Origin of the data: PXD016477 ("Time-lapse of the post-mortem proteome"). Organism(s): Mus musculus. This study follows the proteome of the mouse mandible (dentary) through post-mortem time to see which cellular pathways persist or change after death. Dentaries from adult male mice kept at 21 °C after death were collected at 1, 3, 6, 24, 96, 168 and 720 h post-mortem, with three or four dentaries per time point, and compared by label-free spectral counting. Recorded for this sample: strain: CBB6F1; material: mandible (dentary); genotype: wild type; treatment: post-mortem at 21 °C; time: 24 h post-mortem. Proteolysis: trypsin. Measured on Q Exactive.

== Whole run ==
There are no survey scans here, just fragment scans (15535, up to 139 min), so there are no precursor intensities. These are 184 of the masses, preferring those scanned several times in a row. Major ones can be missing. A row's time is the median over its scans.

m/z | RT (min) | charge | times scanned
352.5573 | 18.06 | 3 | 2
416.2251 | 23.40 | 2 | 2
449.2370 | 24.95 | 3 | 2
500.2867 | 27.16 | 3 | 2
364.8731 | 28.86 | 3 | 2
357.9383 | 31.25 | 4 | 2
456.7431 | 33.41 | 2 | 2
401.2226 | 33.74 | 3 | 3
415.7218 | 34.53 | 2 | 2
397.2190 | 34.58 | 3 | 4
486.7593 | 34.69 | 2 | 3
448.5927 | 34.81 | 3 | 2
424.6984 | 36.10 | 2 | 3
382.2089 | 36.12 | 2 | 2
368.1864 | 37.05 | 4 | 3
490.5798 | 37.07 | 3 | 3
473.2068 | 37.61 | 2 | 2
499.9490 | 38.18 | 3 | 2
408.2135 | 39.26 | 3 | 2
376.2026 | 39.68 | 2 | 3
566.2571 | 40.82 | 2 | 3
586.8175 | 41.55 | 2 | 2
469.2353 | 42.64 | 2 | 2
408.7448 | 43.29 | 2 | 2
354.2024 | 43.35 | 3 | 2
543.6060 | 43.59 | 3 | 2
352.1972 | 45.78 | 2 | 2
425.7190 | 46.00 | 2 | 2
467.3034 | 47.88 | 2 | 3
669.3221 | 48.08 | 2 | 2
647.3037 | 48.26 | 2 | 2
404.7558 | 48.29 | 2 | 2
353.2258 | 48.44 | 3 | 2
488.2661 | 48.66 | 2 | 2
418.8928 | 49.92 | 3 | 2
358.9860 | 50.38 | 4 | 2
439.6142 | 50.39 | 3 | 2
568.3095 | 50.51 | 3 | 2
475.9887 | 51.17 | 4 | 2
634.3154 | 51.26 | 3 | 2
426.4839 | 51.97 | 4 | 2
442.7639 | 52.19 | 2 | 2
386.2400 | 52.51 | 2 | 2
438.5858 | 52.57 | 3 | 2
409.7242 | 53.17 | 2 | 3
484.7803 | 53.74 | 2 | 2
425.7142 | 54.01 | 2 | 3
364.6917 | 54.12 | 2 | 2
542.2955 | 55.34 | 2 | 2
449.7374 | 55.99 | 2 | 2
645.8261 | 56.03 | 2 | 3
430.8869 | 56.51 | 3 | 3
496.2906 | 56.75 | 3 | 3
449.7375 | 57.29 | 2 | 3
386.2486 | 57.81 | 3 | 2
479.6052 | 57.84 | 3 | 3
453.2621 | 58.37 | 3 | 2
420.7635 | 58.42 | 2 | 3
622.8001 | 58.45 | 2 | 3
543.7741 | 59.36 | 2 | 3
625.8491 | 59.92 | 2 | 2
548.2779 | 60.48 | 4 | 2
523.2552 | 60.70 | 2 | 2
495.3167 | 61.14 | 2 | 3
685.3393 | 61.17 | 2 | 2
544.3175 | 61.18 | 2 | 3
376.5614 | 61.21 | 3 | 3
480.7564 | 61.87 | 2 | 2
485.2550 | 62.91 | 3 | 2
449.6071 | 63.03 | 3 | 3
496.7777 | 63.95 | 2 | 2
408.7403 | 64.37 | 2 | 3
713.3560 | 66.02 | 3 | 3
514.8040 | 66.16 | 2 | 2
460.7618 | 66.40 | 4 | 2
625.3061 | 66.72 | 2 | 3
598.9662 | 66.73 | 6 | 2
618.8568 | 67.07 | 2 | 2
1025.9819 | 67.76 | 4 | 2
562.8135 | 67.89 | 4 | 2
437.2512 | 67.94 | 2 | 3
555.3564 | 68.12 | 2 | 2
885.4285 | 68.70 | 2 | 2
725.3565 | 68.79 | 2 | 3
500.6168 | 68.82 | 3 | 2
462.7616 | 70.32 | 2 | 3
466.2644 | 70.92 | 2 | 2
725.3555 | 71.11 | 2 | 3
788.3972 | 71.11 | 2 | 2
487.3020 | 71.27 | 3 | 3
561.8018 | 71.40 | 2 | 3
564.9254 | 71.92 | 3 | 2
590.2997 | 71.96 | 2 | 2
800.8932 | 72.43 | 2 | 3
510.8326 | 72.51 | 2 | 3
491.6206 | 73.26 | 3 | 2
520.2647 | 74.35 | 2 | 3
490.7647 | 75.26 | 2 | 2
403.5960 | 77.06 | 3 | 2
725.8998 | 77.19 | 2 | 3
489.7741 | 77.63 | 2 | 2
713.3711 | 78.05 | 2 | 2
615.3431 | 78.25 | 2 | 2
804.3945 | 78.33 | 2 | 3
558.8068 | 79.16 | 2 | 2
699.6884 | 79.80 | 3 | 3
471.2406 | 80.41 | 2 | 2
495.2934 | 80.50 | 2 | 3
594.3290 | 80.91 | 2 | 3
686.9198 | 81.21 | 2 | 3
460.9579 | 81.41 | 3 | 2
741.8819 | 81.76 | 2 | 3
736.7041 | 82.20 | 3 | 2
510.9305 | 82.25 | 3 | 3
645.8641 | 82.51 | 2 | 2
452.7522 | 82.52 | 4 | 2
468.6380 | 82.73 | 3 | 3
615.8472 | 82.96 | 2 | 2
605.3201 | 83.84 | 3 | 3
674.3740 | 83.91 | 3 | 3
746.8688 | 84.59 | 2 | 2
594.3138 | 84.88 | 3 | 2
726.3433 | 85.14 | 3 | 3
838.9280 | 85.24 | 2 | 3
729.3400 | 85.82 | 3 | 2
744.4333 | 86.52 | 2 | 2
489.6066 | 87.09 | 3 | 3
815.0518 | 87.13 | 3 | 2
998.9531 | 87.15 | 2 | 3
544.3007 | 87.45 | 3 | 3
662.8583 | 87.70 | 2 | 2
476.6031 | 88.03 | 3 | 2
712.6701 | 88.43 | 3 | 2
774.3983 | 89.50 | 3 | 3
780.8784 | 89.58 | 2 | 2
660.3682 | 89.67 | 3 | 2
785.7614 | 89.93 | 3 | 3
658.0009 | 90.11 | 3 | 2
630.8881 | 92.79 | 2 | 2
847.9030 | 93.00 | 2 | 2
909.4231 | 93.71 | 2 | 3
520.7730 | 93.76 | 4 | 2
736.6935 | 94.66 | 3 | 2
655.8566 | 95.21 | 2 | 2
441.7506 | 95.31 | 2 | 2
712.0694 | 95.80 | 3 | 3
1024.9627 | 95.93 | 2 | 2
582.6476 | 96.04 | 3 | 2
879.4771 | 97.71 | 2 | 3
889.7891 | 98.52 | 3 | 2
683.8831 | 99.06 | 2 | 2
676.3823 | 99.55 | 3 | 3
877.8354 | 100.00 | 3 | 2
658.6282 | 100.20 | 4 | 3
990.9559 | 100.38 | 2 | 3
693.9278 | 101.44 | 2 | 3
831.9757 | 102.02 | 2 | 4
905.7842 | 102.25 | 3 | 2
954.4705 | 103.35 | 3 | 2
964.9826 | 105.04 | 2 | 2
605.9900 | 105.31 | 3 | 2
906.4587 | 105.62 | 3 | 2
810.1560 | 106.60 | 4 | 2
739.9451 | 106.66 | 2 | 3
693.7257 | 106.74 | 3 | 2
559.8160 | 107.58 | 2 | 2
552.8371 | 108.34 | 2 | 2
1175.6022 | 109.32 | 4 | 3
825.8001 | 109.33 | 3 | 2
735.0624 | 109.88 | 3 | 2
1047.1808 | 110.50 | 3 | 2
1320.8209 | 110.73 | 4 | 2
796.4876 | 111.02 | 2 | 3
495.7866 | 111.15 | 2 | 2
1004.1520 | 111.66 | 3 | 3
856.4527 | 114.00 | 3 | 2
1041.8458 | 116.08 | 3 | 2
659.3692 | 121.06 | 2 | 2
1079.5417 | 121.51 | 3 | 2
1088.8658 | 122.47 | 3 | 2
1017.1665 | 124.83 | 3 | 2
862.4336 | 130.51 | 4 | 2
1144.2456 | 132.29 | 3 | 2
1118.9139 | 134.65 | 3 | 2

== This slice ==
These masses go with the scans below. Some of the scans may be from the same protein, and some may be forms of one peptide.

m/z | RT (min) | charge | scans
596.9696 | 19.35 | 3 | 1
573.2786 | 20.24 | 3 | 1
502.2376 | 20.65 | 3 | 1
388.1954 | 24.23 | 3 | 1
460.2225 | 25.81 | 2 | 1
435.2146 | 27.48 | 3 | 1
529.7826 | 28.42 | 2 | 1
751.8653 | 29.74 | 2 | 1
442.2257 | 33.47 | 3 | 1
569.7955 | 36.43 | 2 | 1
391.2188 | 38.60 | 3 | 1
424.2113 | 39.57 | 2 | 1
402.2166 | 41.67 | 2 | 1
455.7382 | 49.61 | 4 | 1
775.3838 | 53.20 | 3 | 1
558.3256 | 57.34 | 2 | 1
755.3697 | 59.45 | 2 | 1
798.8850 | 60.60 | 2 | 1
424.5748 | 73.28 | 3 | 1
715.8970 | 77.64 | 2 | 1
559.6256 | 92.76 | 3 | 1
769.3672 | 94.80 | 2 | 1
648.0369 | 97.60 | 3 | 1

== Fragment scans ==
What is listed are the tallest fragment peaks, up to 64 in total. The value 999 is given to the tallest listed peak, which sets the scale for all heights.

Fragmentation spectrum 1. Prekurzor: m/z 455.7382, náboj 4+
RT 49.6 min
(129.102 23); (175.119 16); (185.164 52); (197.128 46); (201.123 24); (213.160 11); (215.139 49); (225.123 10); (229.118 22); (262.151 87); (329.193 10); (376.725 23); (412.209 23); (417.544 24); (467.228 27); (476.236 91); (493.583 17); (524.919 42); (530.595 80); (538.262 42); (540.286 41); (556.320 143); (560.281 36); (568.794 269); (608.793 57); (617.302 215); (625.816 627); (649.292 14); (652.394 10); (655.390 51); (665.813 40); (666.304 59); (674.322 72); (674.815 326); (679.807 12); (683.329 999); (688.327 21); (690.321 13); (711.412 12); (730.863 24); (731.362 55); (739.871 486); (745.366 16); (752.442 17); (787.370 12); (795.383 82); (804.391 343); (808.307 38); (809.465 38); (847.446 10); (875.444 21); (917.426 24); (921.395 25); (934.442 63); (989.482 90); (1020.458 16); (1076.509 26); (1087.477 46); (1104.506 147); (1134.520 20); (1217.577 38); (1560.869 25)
Peptide: LVEIDNGKQREFESR (near certain, 99%)
Peak labels:
- 175.119: y1
- 262.151: y2
- 538.262: y4
- 412.209: y6++
- 476.236: y7++
- 540.286: y8++
- 568.794: y9++
- 625.816: y10++
- 417.544: y10+++
- 683.329: y11++
- 739.871: y12++
- 493.583: y12+++
- 804.391: y13++
- 213.160: b2
- 649.292: y5-H2O
- 934.442: y7-NH3
- 467.228: y7-H2O++
- 560.281: y9-NH3++
- 617.302: y10-NH3++
- 674.322: y11-H2O++
- 674.815: y11-NH3++
- 730.863: y12-H2O++
- 731.362: y12-NH3++
- 795.383: y13-H2O++
- 185.164: a2
- 201.123: VE-CO internal
- 229.118: VE internal

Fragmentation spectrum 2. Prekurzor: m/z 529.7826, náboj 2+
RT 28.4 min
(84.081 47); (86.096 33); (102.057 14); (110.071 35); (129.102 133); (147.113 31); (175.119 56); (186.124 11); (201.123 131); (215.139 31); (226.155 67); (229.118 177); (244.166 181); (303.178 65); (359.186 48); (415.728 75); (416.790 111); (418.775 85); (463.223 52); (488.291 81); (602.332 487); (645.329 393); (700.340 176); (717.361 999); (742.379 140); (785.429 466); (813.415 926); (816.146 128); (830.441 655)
Peptide: VEIDNGKQR (near certain, 99%)
Peak labels:
- 175.119: y1
- 303.178: y2
- 488.291: y4
- 602.332: y5
- 717.361: y6
- 359.186: y6++
- 830.441: y7
- 415.728: y7++
- 229.118: b2
- 700.340: y6-NH3
- 813.415: y7-NH3
- 201.123: a2
- 186.124: GK internal
- 84.081: Imm-K-NH3
- 86.096: Imm-L/I

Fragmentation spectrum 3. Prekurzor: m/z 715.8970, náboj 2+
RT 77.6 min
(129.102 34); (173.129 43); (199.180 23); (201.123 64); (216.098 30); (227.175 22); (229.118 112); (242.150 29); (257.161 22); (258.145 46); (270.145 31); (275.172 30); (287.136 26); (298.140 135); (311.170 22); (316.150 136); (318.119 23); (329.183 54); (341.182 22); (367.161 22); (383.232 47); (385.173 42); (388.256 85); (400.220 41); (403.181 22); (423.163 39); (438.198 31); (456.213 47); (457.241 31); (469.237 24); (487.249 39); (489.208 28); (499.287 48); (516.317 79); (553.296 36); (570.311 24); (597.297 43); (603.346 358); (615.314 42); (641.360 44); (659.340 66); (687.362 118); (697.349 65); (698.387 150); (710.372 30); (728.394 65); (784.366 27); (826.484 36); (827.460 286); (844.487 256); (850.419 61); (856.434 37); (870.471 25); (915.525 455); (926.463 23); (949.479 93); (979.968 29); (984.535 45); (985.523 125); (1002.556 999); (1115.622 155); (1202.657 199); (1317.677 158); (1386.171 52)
Peptide: IDSLSAQLSQLQK (near certain, 99%)
Peak labels:
- 275.172: y2
- 388.256: y3
- 516.317: y4
- 603.346: y5
- 844.487: y7
- 915.525: y8
- 1002.556: y9
- 229.118: b2
- 316.150: b3
- 129.102: y1-H2O
- 257.161: y2-H2O
- 258.145: y2-NH3
- 499.287: y4-NH3
- 826.484: y7-H2O
- 827.460: y7-NH3
- 985.523: y9-NH3
- 298.140: b3-H2O
- 697.349: b7-H2O
- 201.123: a2
- 216.098: SQ internal
- 242.150: QL internal
- 287.136: SAQ internal
- 311.170: QLS-H2O internal
- 329.183: QLS internal
- 400.220: LSAQ internal
- 403.181: DSLS internal
- 457.241: QLSQ internal

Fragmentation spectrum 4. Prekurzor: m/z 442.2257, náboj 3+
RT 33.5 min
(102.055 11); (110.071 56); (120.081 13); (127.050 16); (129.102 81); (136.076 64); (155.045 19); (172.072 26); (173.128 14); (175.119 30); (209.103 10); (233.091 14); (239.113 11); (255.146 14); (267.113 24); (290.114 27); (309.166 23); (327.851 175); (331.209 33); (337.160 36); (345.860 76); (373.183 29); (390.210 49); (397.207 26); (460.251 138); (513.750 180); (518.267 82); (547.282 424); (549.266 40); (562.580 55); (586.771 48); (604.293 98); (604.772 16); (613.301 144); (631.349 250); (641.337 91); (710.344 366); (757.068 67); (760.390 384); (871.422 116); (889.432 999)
Peptide: VGAAHEELQQSR (near certain, 99%)
Peak labels:
- 175.119: y1
- 390.210: y3
- 518.267: y4
- 631.349: y5
- 760.390: y6
- 889.432: y7
- 513.750: y8++
- 549.266: y9++
- 613.301: y11++
- 373.183: y3-NH3
- 871.422: y7-H2O
- 604.293: y11-H2O++
- 129.102: a2
- 209.103: AH internal
- 337.160: GAAH internal
- 102.055: Imm-E
- 110.071: Imm-H

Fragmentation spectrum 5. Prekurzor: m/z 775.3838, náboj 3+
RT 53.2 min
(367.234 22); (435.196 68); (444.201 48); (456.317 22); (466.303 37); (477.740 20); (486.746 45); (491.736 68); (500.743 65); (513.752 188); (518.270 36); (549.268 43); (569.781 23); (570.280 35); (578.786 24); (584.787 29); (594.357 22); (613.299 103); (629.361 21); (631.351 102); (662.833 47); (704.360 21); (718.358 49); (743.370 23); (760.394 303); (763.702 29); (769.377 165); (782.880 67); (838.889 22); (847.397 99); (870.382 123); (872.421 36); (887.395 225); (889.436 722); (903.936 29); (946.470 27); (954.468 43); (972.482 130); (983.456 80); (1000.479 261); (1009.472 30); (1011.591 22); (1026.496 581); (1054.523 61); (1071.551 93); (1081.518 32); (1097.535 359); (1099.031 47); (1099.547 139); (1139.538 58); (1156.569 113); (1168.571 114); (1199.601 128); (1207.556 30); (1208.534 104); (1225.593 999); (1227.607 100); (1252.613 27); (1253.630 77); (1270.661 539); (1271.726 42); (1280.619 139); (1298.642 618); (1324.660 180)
Relative to scan 4, the neutral mass is about 999.47 Da heavier. Recurring here: scan 4's y4, y5, y6, y7, y8++, y9++ and y11++.
Peptide: QSAERNSNLVGAAHEELQQSR (near certain, 99%)
Peak labels:
- 518.270: y4
- 631.351: y5
- 760.394: y6
- 889.436: y7
- 1026.496: y8
- 513.752: y8++
- 1097.535: y9
- 549.268: y9++
- 1168.571: y10
- 584.787: y10++
- 1225.593: y11
- 613.299: y11++
- 1324.660: y12
- 662.833: y12++
- 887.395: b8
- 444.201: b8++
- 1000.479: b9
- 500.743: b9++
- 1099.547: b10
- 1156.569: b11
- 578.786: b11++
- 1227.607: b12
- 1298.642: b13
- 718.358: b14++
- 782.880: b15++
- 847.397: b16++
- 903.936: b17++
- 743.370: y6-NH3
- 1009.472: y8-NH3
- 946.470: y17-NH3++
- 435.196: b8-H2O++
- 983.456: b9-NH3
- 491.736: b9-H2O++
- 1139.538: b11-NH3
- 569.781: b11-H2O++
- 570.280: b11-NH3++
- 838.889: b16-NH3++
- 972.482: a9
- 1071.551: a10
- 769.377: precursor-H2O+++

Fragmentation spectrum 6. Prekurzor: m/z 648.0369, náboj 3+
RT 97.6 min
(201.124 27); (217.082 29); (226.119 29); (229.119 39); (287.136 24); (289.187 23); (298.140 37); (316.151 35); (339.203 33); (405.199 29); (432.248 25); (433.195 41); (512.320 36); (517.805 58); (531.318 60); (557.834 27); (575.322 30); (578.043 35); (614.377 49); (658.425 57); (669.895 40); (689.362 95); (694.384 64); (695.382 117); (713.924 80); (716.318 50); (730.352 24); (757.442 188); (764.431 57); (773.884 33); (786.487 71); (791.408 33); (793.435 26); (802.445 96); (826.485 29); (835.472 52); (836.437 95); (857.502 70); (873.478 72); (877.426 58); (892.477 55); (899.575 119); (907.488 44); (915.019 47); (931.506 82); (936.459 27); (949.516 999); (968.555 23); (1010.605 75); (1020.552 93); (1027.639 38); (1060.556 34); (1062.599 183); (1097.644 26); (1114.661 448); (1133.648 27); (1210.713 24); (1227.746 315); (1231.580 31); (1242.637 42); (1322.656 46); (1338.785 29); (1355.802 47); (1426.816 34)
Relative to scan 3, the neutral mass is about 511.31 Da heavier. The peaks in common include that scan's b2 and b3. Shifted by that mass: scan 3's y2 to 786.487 (y7 here), y3 to 899.575 (y8 here), y4 to 1027.639 (y9 here), y5 to 1114.661 (y10 here), y7 to 1355.802 (y12 here).
Peptide: IDSLSAQLSQLQKQLAAK (near certain, 99%)
Peak labels:
- 289.187: y3
- 658.425: y6
- 786.487: y7
- 899.575: y8
- 1027.639: y9
- 1114.661: y10
- 557.834: y10++
- 1227.746: y11
- 614.377: y11++
- 1355.802: y12
- 713.924: y13++
- 757.442: y14++
- 857.502: y16++
- 915.019: y17++
- 229.119: b2
- 316.151: b3
- 1010.605: y9-NH3
- 1097.644: y10-NH3
- 1210.713: y11-NH3
- 1338.785: y12-NH3
- 669.895: y12-NH3++
- 298.140: b3-H2O
- 201.124: a2
- 287.136: SAQ internal

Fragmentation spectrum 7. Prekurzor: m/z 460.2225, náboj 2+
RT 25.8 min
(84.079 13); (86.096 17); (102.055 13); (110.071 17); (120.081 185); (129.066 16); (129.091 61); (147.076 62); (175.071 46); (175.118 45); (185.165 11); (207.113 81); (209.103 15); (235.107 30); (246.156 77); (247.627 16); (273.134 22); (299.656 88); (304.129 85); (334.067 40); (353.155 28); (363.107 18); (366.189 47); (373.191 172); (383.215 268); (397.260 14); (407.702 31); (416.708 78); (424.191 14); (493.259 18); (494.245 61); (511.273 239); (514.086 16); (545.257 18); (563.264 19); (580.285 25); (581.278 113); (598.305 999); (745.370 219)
Peptide: SSFSQHAR (near certain, 99%)
Peak labels:
- 175.118: y1
- 246.156: y2
- 383.215: y3
- 511.273: y4
- 598.305: y5
- 299.656: y5++
- 745.370: y6
- 373.191: y6++
- 416.708: y7++
- 175.071: b2
- 366.189: y3-NH3
- 494.245: y4-NH3
- 247.627: y4-NH3++
- 581.278: y5-NH3
- 407.702: y7-H2O++
- 304.129: b3-H2O
- 147.076: a2
- 207.113: SF-CO internal
- 209.103: HA internal
- 235.107: SF internal
- 353.155: SQH internal
- 424.191: SQHA internal
- 110.071: Imm-H
- 120.081: Imm-F

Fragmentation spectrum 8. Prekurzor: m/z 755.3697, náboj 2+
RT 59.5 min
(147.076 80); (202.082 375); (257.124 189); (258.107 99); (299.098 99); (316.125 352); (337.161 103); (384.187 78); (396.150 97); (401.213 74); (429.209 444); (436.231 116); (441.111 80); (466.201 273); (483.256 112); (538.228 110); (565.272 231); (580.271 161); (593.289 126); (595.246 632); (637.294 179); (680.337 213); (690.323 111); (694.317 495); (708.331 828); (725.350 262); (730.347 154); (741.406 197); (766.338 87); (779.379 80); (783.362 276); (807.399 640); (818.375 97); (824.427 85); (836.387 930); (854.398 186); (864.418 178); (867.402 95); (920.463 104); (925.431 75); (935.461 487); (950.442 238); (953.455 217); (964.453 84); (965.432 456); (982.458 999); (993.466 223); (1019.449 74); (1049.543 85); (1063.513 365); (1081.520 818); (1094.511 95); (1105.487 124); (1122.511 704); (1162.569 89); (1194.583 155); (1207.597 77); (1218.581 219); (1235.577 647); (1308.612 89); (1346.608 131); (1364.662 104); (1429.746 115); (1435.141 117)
Peptide: NSNLVGAAHEELQQ (near certain, 99%)
Peak labels:
- 147.076: y1
- 783.362: y6
- 854.398: y7
- 925.431: y8
- 982.458: y9
- 1081.520: y10
- 202.082: b2
- 316.125: b3
- 429.209: b4
- 864.418: b9
- 993.466: b10
- 1122.511: b11
- 1235.577: b12
- 257.124: y2-H2O
- 258.107: y2-NH3
- 766.338: y6-NH3
- 836.387: y7-H2O
- 964.453: y9-H2O
- 965.432: y9-NH3
- 1063.513: y10-H2O
- 299.098: b3-NH3
- 1105.487: b11-NH3
- 1218.581: b12-NH3
- 1346.608: b13-NH3
- 401.213: a4
- 1207.597: a12
- 337.161: GAAH internal
- 396.150: HEE internal

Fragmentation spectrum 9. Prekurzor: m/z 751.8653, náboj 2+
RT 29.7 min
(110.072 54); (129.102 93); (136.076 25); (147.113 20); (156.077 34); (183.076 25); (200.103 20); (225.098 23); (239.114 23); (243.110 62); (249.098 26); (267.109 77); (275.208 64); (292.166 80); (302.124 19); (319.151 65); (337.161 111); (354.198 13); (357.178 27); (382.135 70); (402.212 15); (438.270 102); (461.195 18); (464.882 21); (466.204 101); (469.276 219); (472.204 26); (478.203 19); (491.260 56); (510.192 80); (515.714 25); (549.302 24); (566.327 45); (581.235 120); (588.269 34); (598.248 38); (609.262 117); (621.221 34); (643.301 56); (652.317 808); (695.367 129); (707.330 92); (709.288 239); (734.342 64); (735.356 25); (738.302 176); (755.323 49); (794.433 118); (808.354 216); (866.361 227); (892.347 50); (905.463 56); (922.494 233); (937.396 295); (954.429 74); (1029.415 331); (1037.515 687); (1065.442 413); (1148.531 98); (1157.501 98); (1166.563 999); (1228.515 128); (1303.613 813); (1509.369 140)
Peptide: AQHEDQVEQYKK (near certain, 99%)
Peak labels:
- 147.113: y1
- 275.208: y2
- 438.270: y3
- 566.327: y4
- 695.367: y5
- 794.433: y6
- 922.494: y7
- 1037.515: y8
- 1166.563: y9
- 1303.613: y10
- 652.317: y10++
- 200.103: b2
- 337.161: b3
- 466.204: b4
- 581.235: b5
- 709.288: b6
- 808.354: b7
- 937.396: b8
- 1065.442: b9
- 1228.515: b10
- 129.102: y1-H2O
- 549.302: y4-NH3
- 905.463: y7-NH3
- 643.301: y10-H2O++
- 707.330: y11-H2O++
- 183.076: b2-NH3
- 319.151: b3-H2O
- 239.114: HE-CO internal
- 249.098: HE-H2O internal
- 267.109: HE internal
- 292.166: YK internal
- 357.178: QVE internal
- 382.135: HED internal
- 472.204: EDQV internal
- 510.192: QHED internal
- 110.072: Imm-H
- 136.076: Imm-Y

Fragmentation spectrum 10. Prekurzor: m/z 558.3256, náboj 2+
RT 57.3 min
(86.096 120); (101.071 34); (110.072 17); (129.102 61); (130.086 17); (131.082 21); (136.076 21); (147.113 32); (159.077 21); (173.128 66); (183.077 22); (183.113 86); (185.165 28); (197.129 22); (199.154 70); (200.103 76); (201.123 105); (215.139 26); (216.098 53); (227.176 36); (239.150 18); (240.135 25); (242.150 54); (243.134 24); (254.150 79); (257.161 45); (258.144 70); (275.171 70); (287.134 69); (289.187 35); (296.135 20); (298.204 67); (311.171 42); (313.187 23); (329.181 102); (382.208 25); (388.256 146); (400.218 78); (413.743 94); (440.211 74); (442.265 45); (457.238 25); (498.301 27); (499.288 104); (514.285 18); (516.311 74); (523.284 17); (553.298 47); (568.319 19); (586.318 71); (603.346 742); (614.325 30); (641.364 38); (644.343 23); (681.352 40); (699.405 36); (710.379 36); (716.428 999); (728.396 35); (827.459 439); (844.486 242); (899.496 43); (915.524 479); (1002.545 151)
Compared with scan 3, the neutral mass is about 315.14 Da lighter. The peaks in common include that scan's y2, y3, y4, y5, y7 and y8.
Peptide: LSAQLSQLQK (near certain, 99%)
Peak labels:
- 147.113: y1
- 275.171: y2
- 388.256: y3
- 516.311: y4
- 603.346: y5
- 716.428: y6
- 844.486: y7
- 915.524: y8
- 201.123: b2
- 400.218: b4
- 728.396: b7
- 129.102: y1-H2O
- 130.086: y1-NH3
- 257.161: y2-H2O
- 258.144: y2-NH3
- 498.301: y4-H2O
- 499.288: y4-NH3
- 586.318: y5-NH3
- 699.405: y6-NH3
- 827.459: y7-NH3
- 413.743: y7-H2O++
- 183.113: b2-H2O
- 254.150: b3-H2O
- 382.208: b4-H2O
- 710.379: b7-H2O
- 173.128: a2
- 131.082: SA-CO internal
- 159.077: SA internal
- 200.103: AQ internal
- 216.098: SQ internal
- 242.150: QL internal
- 287.134: SAQ internal
- 311.171: QLS-H2O internal
- 313.187: AQL internal
- 329.181: QLS internal
- 442.265: LSQL internal
- 457.238: QLSQ internal
- 86.096: Imm-L/I
- 101.071: Imm-Q

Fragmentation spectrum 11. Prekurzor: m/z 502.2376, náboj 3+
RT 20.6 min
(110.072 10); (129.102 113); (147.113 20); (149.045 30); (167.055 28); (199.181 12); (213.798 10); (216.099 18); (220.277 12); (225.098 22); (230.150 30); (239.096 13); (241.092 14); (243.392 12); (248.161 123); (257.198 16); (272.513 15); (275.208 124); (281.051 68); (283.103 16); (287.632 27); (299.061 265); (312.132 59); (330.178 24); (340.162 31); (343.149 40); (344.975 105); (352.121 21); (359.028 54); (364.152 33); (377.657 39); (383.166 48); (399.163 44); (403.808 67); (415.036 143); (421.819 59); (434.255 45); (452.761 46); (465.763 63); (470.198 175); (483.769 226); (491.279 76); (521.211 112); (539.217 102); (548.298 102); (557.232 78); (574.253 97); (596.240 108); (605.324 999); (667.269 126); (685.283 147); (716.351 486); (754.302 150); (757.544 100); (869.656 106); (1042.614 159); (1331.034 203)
Peptide: ASSHSSQSQGGGSVTK (near certain, 99%)
Peak labels:
- 147.113: y1
- 248.161: y2
- 434.255: y4
- 491.279: y5
- 548.298: y6
- 605.324: y7
- 383.166: b4
- 470.198: b5
- 557.232: b6
- 685.283: b7
- 343.149: b7++
- 129.102: y1-H2O
- 230.150: y2-H2O
- 716.351: y8-NH3
- 539.217: b6-H2O
- 667.269: b7-H2O
- 754.302: b8-H2O
- 377.657: b8-H2O++
- 216.099: SQ internal
- 225.098: SH internal
- 312.132: SSH internal
- 399.163: SSHS internal
- 110.072: Imm-H

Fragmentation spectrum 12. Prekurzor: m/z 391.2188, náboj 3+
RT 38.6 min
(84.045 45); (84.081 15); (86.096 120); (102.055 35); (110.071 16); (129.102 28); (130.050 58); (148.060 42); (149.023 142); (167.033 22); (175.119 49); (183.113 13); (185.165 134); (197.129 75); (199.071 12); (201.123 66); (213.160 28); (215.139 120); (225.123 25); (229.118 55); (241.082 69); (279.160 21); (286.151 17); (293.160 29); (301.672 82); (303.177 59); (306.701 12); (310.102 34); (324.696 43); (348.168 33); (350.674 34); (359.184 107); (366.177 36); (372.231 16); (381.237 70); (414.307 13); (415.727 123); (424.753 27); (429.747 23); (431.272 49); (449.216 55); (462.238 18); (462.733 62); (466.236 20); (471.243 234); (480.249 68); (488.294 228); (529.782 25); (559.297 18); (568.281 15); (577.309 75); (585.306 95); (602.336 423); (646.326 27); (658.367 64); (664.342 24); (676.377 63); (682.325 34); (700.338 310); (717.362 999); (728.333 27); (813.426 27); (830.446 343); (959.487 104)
Relative to scan 2, this peptide measures about 113.08 Da heavier. The peaks in common include scan 2's y1, y2, y4, y5, y6, y6++, y7 and y7++.
Peptide: LVEIDNGKQR (near certain, 99%)
Peak labels:
- 175.119: y1
- 303.177: y2
- 431.272: y3
- 488.294: y4
- 602.336: y5
- 301.672: y5++
- 717.362: y6
- 359.184: y6++
- 830.446: y7
- 415.727: y7++
- 959.487: y8
- 480.249: y8++
- 529.782: y9++
- 213.160: b2
- 286.151: y2-NH3
- 585.306: y5-NH3
- 293.160: y5-NH3++
- 700.338: y6-NH3
- 350.674: y6-NH3++
- 813.426: y7-NH3
- 471.243: y8-H2O++
- 185.165: a2
- 201.123: VE-CO internal
- 229.118: VE internal
- 84.045: Imm-E-H2O
- 84.081: Imm-K-NH3
- 86.096: Imm-L/I
- 102.055: Imm-E

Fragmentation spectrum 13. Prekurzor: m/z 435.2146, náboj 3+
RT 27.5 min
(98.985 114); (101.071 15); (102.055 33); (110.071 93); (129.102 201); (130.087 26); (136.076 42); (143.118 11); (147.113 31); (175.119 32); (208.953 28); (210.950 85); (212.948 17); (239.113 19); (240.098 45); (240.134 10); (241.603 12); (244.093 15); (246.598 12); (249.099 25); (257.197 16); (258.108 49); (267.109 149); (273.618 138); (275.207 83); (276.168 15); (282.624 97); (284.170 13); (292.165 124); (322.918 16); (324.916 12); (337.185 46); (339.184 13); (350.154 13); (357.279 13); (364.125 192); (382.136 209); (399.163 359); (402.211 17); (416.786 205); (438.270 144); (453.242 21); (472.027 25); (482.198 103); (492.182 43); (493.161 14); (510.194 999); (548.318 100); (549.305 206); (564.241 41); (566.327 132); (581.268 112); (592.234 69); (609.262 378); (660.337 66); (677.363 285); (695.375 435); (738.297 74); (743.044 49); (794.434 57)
Compared with scan 9, the neutral mass is about 199.09 Da lighter. The peaks in common include that scan's y1, y2, y3, y4, y5 and y6. Shifted by that mass: that scan's b4 to 267.109 (b2 here), b5 to 382.136 (b3 here), b6 to 510.194 (b4 here), b7 to 609.262 (b5 here).
Peptide: HEDQVEQYKK (near certain, 99%)
Peak labels:
- 147.113: y1
- 275.207: y2
- 438.270: y3
- 566.327: y4
- 695.375: y5
- 794.434: y6
- 267.109: b2
- 382.136: b3
- 510.194: b4
- 609.262: b5
- 129.102: y1-H2O
- 130.087: y1-NH3
- 257.197: y2-H2O
- 548.318: y4-H2O
- 549.305: y4-NH3
- 677.363: y5-H2O
- 339.184: y5-H2O++
- 453.242: y7-NH3++
- 249.099: b2-H2O
- 364.125: b3-H2O
- 492.182: b4-H2O
- 246.598: b4-H2O++
- 592.234: b5-NH3
- 239.113: a2
- 482.198: a4
- 581.268: a5
- 240.098: EQ-H2O internal
- 244.093: DQ internal
- 258.108: EQ internal
- 292.165: YK internal
- 101.071: Imm-Q
- 102.055: Imm-E
- 110.071: Imm-H
- 136.076: Imm-Y

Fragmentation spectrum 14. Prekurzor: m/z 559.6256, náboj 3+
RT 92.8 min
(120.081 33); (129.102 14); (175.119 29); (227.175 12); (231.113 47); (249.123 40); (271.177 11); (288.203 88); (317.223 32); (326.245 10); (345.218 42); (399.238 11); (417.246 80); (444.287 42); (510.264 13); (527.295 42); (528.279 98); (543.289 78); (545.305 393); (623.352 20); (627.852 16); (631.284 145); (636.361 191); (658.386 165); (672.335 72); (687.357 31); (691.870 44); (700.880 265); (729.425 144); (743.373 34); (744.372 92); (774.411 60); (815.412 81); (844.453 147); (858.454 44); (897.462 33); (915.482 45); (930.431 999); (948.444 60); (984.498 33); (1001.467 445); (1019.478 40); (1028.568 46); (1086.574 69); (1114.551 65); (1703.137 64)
Peptide: EFESRLADALQELR (near certain, 99%)
Peak labels:
- 175.119: y1
- 288.203: y2
- 417.246: y3
- 545.305: y4
- 658.386: y5
- 729.425: y6
- 844.453: y7
- 915.482: y8
- 1028.568: y9
- 636.361: y11++
- 700.880: y12++
- 774.411: y13++
- 948.444: b8
- 1019.478: b9
- 271.177: y2-NH3
- 399.238: y3-H2O
- 527.295: y4-H2O
- 528.279: y4-NH3
- 627.852: y11-NH3++
- 691.870: y12-H2O++
- 631.284: b5-H2O
- 744.372: b6-H2O
- 815.412: b7-H2O
- 930.431: b8-H2O
- 1001.467: b9-H2O
- 1114.551: b10-H2O
- 743.373: b13-NH3++
- 249.123: a2
- 120.081: Imm-F

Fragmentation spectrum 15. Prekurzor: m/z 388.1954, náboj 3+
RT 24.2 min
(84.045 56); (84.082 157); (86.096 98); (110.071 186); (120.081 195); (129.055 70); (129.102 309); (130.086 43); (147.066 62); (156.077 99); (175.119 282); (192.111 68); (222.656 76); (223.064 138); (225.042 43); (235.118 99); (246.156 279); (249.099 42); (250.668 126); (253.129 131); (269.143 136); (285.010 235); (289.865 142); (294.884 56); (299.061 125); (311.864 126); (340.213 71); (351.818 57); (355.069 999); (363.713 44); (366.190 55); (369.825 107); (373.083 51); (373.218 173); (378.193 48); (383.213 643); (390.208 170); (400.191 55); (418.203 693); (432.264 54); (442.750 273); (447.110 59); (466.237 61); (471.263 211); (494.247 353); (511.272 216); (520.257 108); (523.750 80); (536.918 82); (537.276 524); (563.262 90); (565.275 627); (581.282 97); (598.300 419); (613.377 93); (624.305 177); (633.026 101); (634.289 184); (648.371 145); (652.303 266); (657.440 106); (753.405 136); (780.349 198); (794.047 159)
Against scan 7, this peptide measures about 243.13 Da heavier. The peaks in common include that scan's y1, y2, y3, y4 and y5. Moved by the same mass: scan 7's b2 to 418.203 (b4 here).
Peptide: SRSSFSQHAR (near certain, 99%)
Peak labels:
- 175.119: y1
- 246.156: y2
- 383.213: y3
- 192.111: y3++
- 511.272: y4
- 598.300: y5
- 418.203: b4
- 565.275: b5
- 652.303: b6
- 366.190: y3-NH3
- 494.247: y4-NH3
- 581.282: y5-NH3
- 400.191: b4-H2O
- 634.289: b6-H2O
- 390.208: a4
- 537.276: a5
- 624.305: a6
- 84.045: Imm-Q-NH3
- 110.071: Imm-H
- 120.081: Imm-F

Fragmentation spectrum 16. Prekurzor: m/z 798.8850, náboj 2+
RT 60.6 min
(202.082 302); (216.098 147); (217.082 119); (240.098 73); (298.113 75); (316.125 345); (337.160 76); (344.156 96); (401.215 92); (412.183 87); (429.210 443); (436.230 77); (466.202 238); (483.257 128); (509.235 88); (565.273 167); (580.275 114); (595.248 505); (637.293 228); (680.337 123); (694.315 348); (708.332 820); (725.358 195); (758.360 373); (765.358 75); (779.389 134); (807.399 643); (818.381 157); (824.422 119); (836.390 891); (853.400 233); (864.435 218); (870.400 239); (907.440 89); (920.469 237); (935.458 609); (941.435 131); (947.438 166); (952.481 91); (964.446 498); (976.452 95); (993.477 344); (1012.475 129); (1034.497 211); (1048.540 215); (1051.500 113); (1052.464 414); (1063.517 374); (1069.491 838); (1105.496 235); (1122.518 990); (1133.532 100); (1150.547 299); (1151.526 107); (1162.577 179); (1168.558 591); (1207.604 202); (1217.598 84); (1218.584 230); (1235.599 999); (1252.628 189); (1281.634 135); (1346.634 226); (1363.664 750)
Relative to scan 8, this peptide measures about 87.03 Da heavier. Recurring here: scan 8's b2, b3, b4, b9, b10, b11 and b12. Moved by the same mass: scan 8's y6 to 870.400 (y7 here), y7 to 941.435 (y8 here), y8 to 1012.475 (y9 here), y9 to 1069.491 (y10 here), y10 to 1168.558 (y11 here).
Peptide: NSNLVGAAHEELQQS (near certain, 99%)
Peak labels:
- 870.400: y7
- 941.435: y8
- 1012.475: y9
- 1069.491: y10
- 1168.558: y11
- 1281.634: y12
- 202.082: b2
- 316.125: b3
- 429.210: b4
- 864.435: b9
- 993.477: b10
- 1122.518: b11
- 1235.599: b12
- 1363.664: b13
- 216.098: y2-H2O
- 217.082: y2-NH3
- 344.156: y3-H2O
- 1052.464: y10-NH3
- 1150.547: y11-H2O
- 1151.526: y11-NH3
- 298.113: b3-H2O
- 412.183: b4-NH3
- 976.452: b10-NH3
- 1105.496: b11-NH3
- 1217.598: b12-H2O
- 1218.584: b12-NH3
- 1346.634: b13-NH3
- 401.215: a4
- 1207.604: a12
- 337.160: GAAH internal
- 509.235: HEEL internal

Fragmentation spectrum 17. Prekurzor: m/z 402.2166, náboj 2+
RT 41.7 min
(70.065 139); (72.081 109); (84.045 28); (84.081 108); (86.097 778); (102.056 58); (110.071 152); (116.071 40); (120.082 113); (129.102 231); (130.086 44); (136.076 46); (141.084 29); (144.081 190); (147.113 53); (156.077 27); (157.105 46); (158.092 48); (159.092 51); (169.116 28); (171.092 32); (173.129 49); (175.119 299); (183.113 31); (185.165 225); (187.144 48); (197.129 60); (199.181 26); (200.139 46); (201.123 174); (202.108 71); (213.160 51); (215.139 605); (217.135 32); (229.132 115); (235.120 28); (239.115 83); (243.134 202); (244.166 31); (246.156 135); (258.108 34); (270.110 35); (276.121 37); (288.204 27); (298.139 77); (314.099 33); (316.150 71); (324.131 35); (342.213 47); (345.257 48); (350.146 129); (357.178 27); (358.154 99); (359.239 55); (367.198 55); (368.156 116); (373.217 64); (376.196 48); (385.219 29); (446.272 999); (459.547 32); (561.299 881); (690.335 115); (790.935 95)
Peptide: LEDSLAR (near certain, 98%)
Peak labels:
- 175.119: y1
- 246.156: y2
- 359.239: y3
- 446.272: y4
- 561.299: y5
- 690.335: y6
- 243.134: b2
- 158.092: y1-NH3
- 229.132: y2-NH3
- 342.213: y3-NH3
- 215.139: a2
- 173.129: SL-CO internal
- 183.113: SL-H2O internal
- 201.123: SL internal
- 298.139: DSL-H2O internal
- 316.150: DSL internal
- 84.045: Imm-E-H2O
- 86.097: Imm-L/I
- 102.056: Imm-E

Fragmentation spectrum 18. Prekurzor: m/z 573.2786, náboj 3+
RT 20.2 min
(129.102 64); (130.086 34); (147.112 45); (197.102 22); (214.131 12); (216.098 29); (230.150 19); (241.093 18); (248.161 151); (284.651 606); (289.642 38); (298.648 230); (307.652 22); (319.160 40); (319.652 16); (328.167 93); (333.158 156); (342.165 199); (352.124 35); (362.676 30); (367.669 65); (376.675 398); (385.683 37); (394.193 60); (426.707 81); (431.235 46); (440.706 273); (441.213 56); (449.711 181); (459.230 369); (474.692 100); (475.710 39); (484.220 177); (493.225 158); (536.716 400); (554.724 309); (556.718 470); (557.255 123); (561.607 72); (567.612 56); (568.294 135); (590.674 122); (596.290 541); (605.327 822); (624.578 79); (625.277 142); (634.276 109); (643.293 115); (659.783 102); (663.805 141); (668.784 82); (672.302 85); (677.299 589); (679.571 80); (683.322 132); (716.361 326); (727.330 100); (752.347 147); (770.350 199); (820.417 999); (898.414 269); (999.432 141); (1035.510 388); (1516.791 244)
Compared with scan 11, this peptide measures about 213.12 Da heavier. The peaks in common include that scan's y1, y2 and y7. Moved by the same mass, divided by the ion's charge: that scan's b4 to 596.290 (b6 here), b5 to 683.322 (b7 here), b6 to 770.350 (b8 here), b7 to 898.414 (b9 here), b7++ to 449.711 (b9++ here).
Peptide: GRASSHSSQSQGGGSVTK (near certain, 99%)
Peak labels:
- 147.112: y1
- 248.161: y2
- 605.327: y7
- 820.417: y9
- 1035.510: y11
- 214.131: b2
- 459.230: b5
- 596.290: b6
- 298.648: b6++
- 683.322: b7
- 342.165: b7++
- 770.350: b8
- 385.683: b8++
- 898.414: b9
- 449.711: b9++
- 493.225: b10++
- 557.255: b11++
- 129.102: y1-H2O
- 130.086: y1-NH3
- 230.150: y2-H2O
- 716.361: y8-NH3
- 197.102: b2-NH3
- 289.642: b6-H2O++
- 333.158: b7-H2O++
- 752.347: b8-H2O
- 376.675: b8-H2O++
- 440.706: b9-H2O++
- 484.220: b10-H2O++
- 634.276: b14-NH3++
- 677.299: b15-H2O++
- 727.330: b16-NH3++
- 431.235: a5
- 568.294: a6
- 216.098: SQ internal

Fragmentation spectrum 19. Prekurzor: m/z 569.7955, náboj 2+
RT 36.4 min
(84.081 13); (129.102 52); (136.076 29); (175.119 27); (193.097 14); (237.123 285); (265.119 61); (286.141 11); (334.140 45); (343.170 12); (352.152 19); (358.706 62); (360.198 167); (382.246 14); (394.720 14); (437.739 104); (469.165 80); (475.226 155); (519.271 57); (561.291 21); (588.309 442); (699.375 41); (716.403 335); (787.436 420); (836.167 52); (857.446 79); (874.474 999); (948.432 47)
Peptide: TYSAKLDNAR (near certain, 99%)
Peak labels:
- 175.119: y1
- 360.198: y3
- 475.226: y4
- 588.309: y5
- 716.403: y6
- 358.706: y6++
- 787.436: y7
- 874.474: y8
- 437.739: y8++
- 519.271: y9++
- 265.119: b2
- 352.152: b3
- 343.170: y3-NH3
- 286.141: y5-NH3++
- 699.375: y6-NH3
- 857.446: y8-NH3
- 334.140: b3-H2O
- 237.123: a2
- 84.081: Imm-K-NH3
- 136.076: Imm-Y

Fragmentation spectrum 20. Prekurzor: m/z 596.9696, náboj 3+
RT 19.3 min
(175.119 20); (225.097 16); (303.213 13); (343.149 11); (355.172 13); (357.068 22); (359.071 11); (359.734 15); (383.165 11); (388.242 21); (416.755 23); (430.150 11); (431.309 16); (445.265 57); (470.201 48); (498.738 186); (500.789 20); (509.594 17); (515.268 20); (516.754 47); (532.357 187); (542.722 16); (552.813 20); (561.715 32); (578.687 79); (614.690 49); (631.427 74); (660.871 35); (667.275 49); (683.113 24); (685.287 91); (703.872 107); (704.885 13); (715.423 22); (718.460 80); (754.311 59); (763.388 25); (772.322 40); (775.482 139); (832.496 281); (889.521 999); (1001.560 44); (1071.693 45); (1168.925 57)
Against scan 11, this peptide measures about 284.20 Da heavier. The peaks in common include scan 11's b4, b5, b7 and b7++. Shifted by that mass: scan 11's y1 to 431.309 (y3 here), y2 to 532.357 (y4 here), y4 to 718.460 (y6 here), y5 to 775.482 (y7 here), y6 to 832.496 (y8 here).
Peptide: ASSHSSQSQGGGSVTKKR (near certain, 99%)
Peak labels:
- 175.119: y1
- 303.213: y2
- 431.309: y3
- 532.357: y4
- 631.427: y5
- 718.460: y6
- 359.734: y6++
- 775.482: y7
- 388.242: y7++
- 832.496: y8
- 416.755: y8++
- 889.521: y9
- 445.265: y9++
- 552.813: y11++
- 703.872: y14++
- 515.268: y15+++
- 383.165: b4
- 470.201: b5
- 685.287: b7
- 343.149: b7++
- 772.322: b8
- 500.789: y10-NH3++
- 763.388: y15-H2O++
- 667.275: b7-H2O
- 754.311: b8-H2O
- 355.172: a4
- 225.097: SH internal

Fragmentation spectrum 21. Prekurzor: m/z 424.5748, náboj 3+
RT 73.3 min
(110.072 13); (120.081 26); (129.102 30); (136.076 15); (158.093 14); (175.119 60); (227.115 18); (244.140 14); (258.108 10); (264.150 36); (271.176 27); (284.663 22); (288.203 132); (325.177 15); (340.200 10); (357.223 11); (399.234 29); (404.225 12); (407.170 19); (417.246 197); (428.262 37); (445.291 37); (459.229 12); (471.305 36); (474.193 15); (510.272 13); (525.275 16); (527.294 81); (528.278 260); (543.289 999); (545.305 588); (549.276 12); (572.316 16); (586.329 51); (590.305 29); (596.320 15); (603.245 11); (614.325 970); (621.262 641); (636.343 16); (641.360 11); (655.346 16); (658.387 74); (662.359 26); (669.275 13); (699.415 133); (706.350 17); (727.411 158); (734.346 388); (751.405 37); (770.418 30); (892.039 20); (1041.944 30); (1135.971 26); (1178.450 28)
Relative to scan 14, the neutral mass is about 405.15 Da lighter. The peaks in common include that scan's y1, y2, y3, y4 and y5. Moved by the same mass: scan 14's b8 to 543.289 (b5 here), b9 to 614.325 (b6 here).
Peptide: SRLADALQELR (near certain, 99%)
Peak labels:
- 175.119: y1
- 288.203: y2
- 417.246: y3
- 545.305: y4
- 658.387: y5
- 244.140: b2
- 357.223: b3
- 428.262: b4
- 543.289: b5
- 614.325: b6
- 727.411: b7
- 158.093: y1-NH3
- 271.176: y2-NH3
- 399.234: y3-H2O
- 527.294: y4-H2O
- 528.278: y4-NH3
- 264.150: y4-H2O++
- 641.360: y5-NH3
- 227.115: b2-NH3
- 340.200: b3-NH3
- 525.275: b5-H2O
- 596.320: b6-H2O
- 586.329: a6
- 699.415: a7
- 258.108: QE internal

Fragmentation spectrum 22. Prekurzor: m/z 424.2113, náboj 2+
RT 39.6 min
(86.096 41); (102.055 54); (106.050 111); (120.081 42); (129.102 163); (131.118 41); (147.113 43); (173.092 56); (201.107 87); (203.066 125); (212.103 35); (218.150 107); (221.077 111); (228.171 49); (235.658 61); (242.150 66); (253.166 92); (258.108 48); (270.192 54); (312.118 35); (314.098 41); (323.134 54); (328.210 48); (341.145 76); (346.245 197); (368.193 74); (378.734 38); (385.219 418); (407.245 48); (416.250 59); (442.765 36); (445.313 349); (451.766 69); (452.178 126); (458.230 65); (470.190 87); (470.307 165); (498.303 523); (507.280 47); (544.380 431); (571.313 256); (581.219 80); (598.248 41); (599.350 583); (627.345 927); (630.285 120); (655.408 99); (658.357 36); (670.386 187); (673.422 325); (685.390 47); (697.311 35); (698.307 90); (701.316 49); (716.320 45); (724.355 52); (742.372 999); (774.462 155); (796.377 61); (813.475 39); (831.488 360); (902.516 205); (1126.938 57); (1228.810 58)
Peptide: LRDLEDS (near certain, 98%)
Peak labels:
- 106.050: y1
- 221.077: y2
- 270.192: b2
- 385.219: b3
- 498.303: b4
- 627.345: b5
- 742.372: b6
- 203.066: y2-H2O
- 716.320: y6-H2O
- 253.166: b2-NH3
- 368.193: b3-NH3
- 724.355: b6-H2O
- 470.307: a4
- 599.350: a5
- 86.096: Imm-L/I
- 102.055: Imm-E

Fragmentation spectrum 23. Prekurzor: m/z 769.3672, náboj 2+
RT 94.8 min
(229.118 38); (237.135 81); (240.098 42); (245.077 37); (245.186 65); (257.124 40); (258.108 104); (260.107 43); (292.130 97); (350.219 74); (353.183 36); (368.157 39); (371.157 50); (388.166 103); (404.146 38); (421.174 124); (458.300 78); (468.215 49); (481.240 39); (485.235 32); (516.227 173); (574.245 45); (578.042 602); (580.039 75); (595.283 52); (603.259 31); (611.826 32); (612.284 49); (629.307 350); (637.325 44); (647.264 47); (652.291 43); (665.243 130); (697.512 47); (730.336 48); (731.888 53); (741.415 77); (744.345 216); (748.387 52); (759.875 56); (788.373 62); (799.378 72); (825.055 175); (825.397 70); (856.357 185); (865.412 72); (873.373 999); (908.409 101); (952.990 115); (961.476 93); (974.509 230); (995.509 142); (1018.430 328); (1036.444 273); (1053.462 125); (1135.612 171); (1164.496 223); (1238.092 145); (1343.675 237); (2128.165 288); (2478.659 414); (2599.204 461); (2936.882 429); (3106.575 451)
Peptide: MQQQLDEYQELL (near certain, 99%)
Peak labels:
- 245.186: y2
- 260.107: b2
- 388.166: b3
- 516.227: b4
- 629.307: b5
- 744.345: b6
- 873.373: b7
- 1036.444: b8
- 1164.496: b9
- 612.284: b5-NH3
- 856.357: b7-NH3
- 1018.430: b8-H2O
- 421.174: EYQ internal
- 485.235: QQLD internal

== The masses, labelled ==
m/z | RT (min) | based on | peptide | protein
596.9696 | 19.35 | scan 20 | ASSHSSQSQGGGSVTKKR | Lmna
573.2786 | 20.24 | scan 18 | GRASSHSSQSQGGGSVTK | Lmna
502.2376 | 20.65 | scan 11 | ASSHSSQSQGGGSVTK | Lmna
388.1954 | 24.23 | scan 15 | SRSSFSQHAR | Lmna
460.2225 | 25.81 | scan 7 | SSFSQHAR | Lmna
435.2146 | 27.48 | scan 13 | HEDQVEQYKK | Lmna
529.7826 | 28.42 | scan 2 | VEIDNGKQR | Lmna
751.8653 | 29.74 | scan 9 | AQHEDQVEQYKK | Lmna
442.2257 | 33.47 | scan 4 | VGAAHEELQQSR | Lmna
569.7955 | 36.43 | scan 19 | TYSAKLDNAR | Lmna
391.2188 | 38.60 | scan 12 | LVEIDNGKQR | Lmna
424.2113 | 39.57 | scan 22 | LRDLEDS | Lmna (or a close relative)
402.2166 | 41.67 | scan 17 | LEDSLAR | Lmna
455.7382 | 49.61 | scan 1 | LVEIDNGKQREFESR | Lmna
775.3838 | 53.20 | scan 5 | QSAERNSNLVGAAHEELQQSR | Lmna
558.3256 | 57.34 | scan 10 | LSAQLSQLQK | Lmna
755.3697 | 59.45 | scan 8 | NSNLVGAAHEELQQ | Lmna
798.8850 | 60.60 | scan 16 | NSNLVGAAHEELQQS | Lmna
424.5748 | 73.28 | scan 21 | SRLADALQELR | Lmna
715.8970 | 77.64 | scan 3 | IDSLSAQLSQLQK | Lmna
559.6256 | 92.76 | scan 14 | EFESRLADALQELR | Lmna
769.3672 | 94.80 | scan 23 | MQQQLDEYQELL | Lmna
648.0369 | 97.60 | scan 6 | IDSLSAQLSQLQKQLAAK | Lmna

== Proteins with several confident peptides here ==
- Scans 1, 2, 3, 4, 5, 6, 7, 8, 9, 10, 11, 12, 13, 14, 15, 16, 17, 18, 19, 20, 21, 22 and 23: 23 peptides of Prelamin-A/C (Lmna, P48678). These scans cover residues 226-261, 266-296, 299-316, 320-329, 352-363, 400-419 and 426-435 of its 665 residues. 1 of the peptides could also come from a close relative.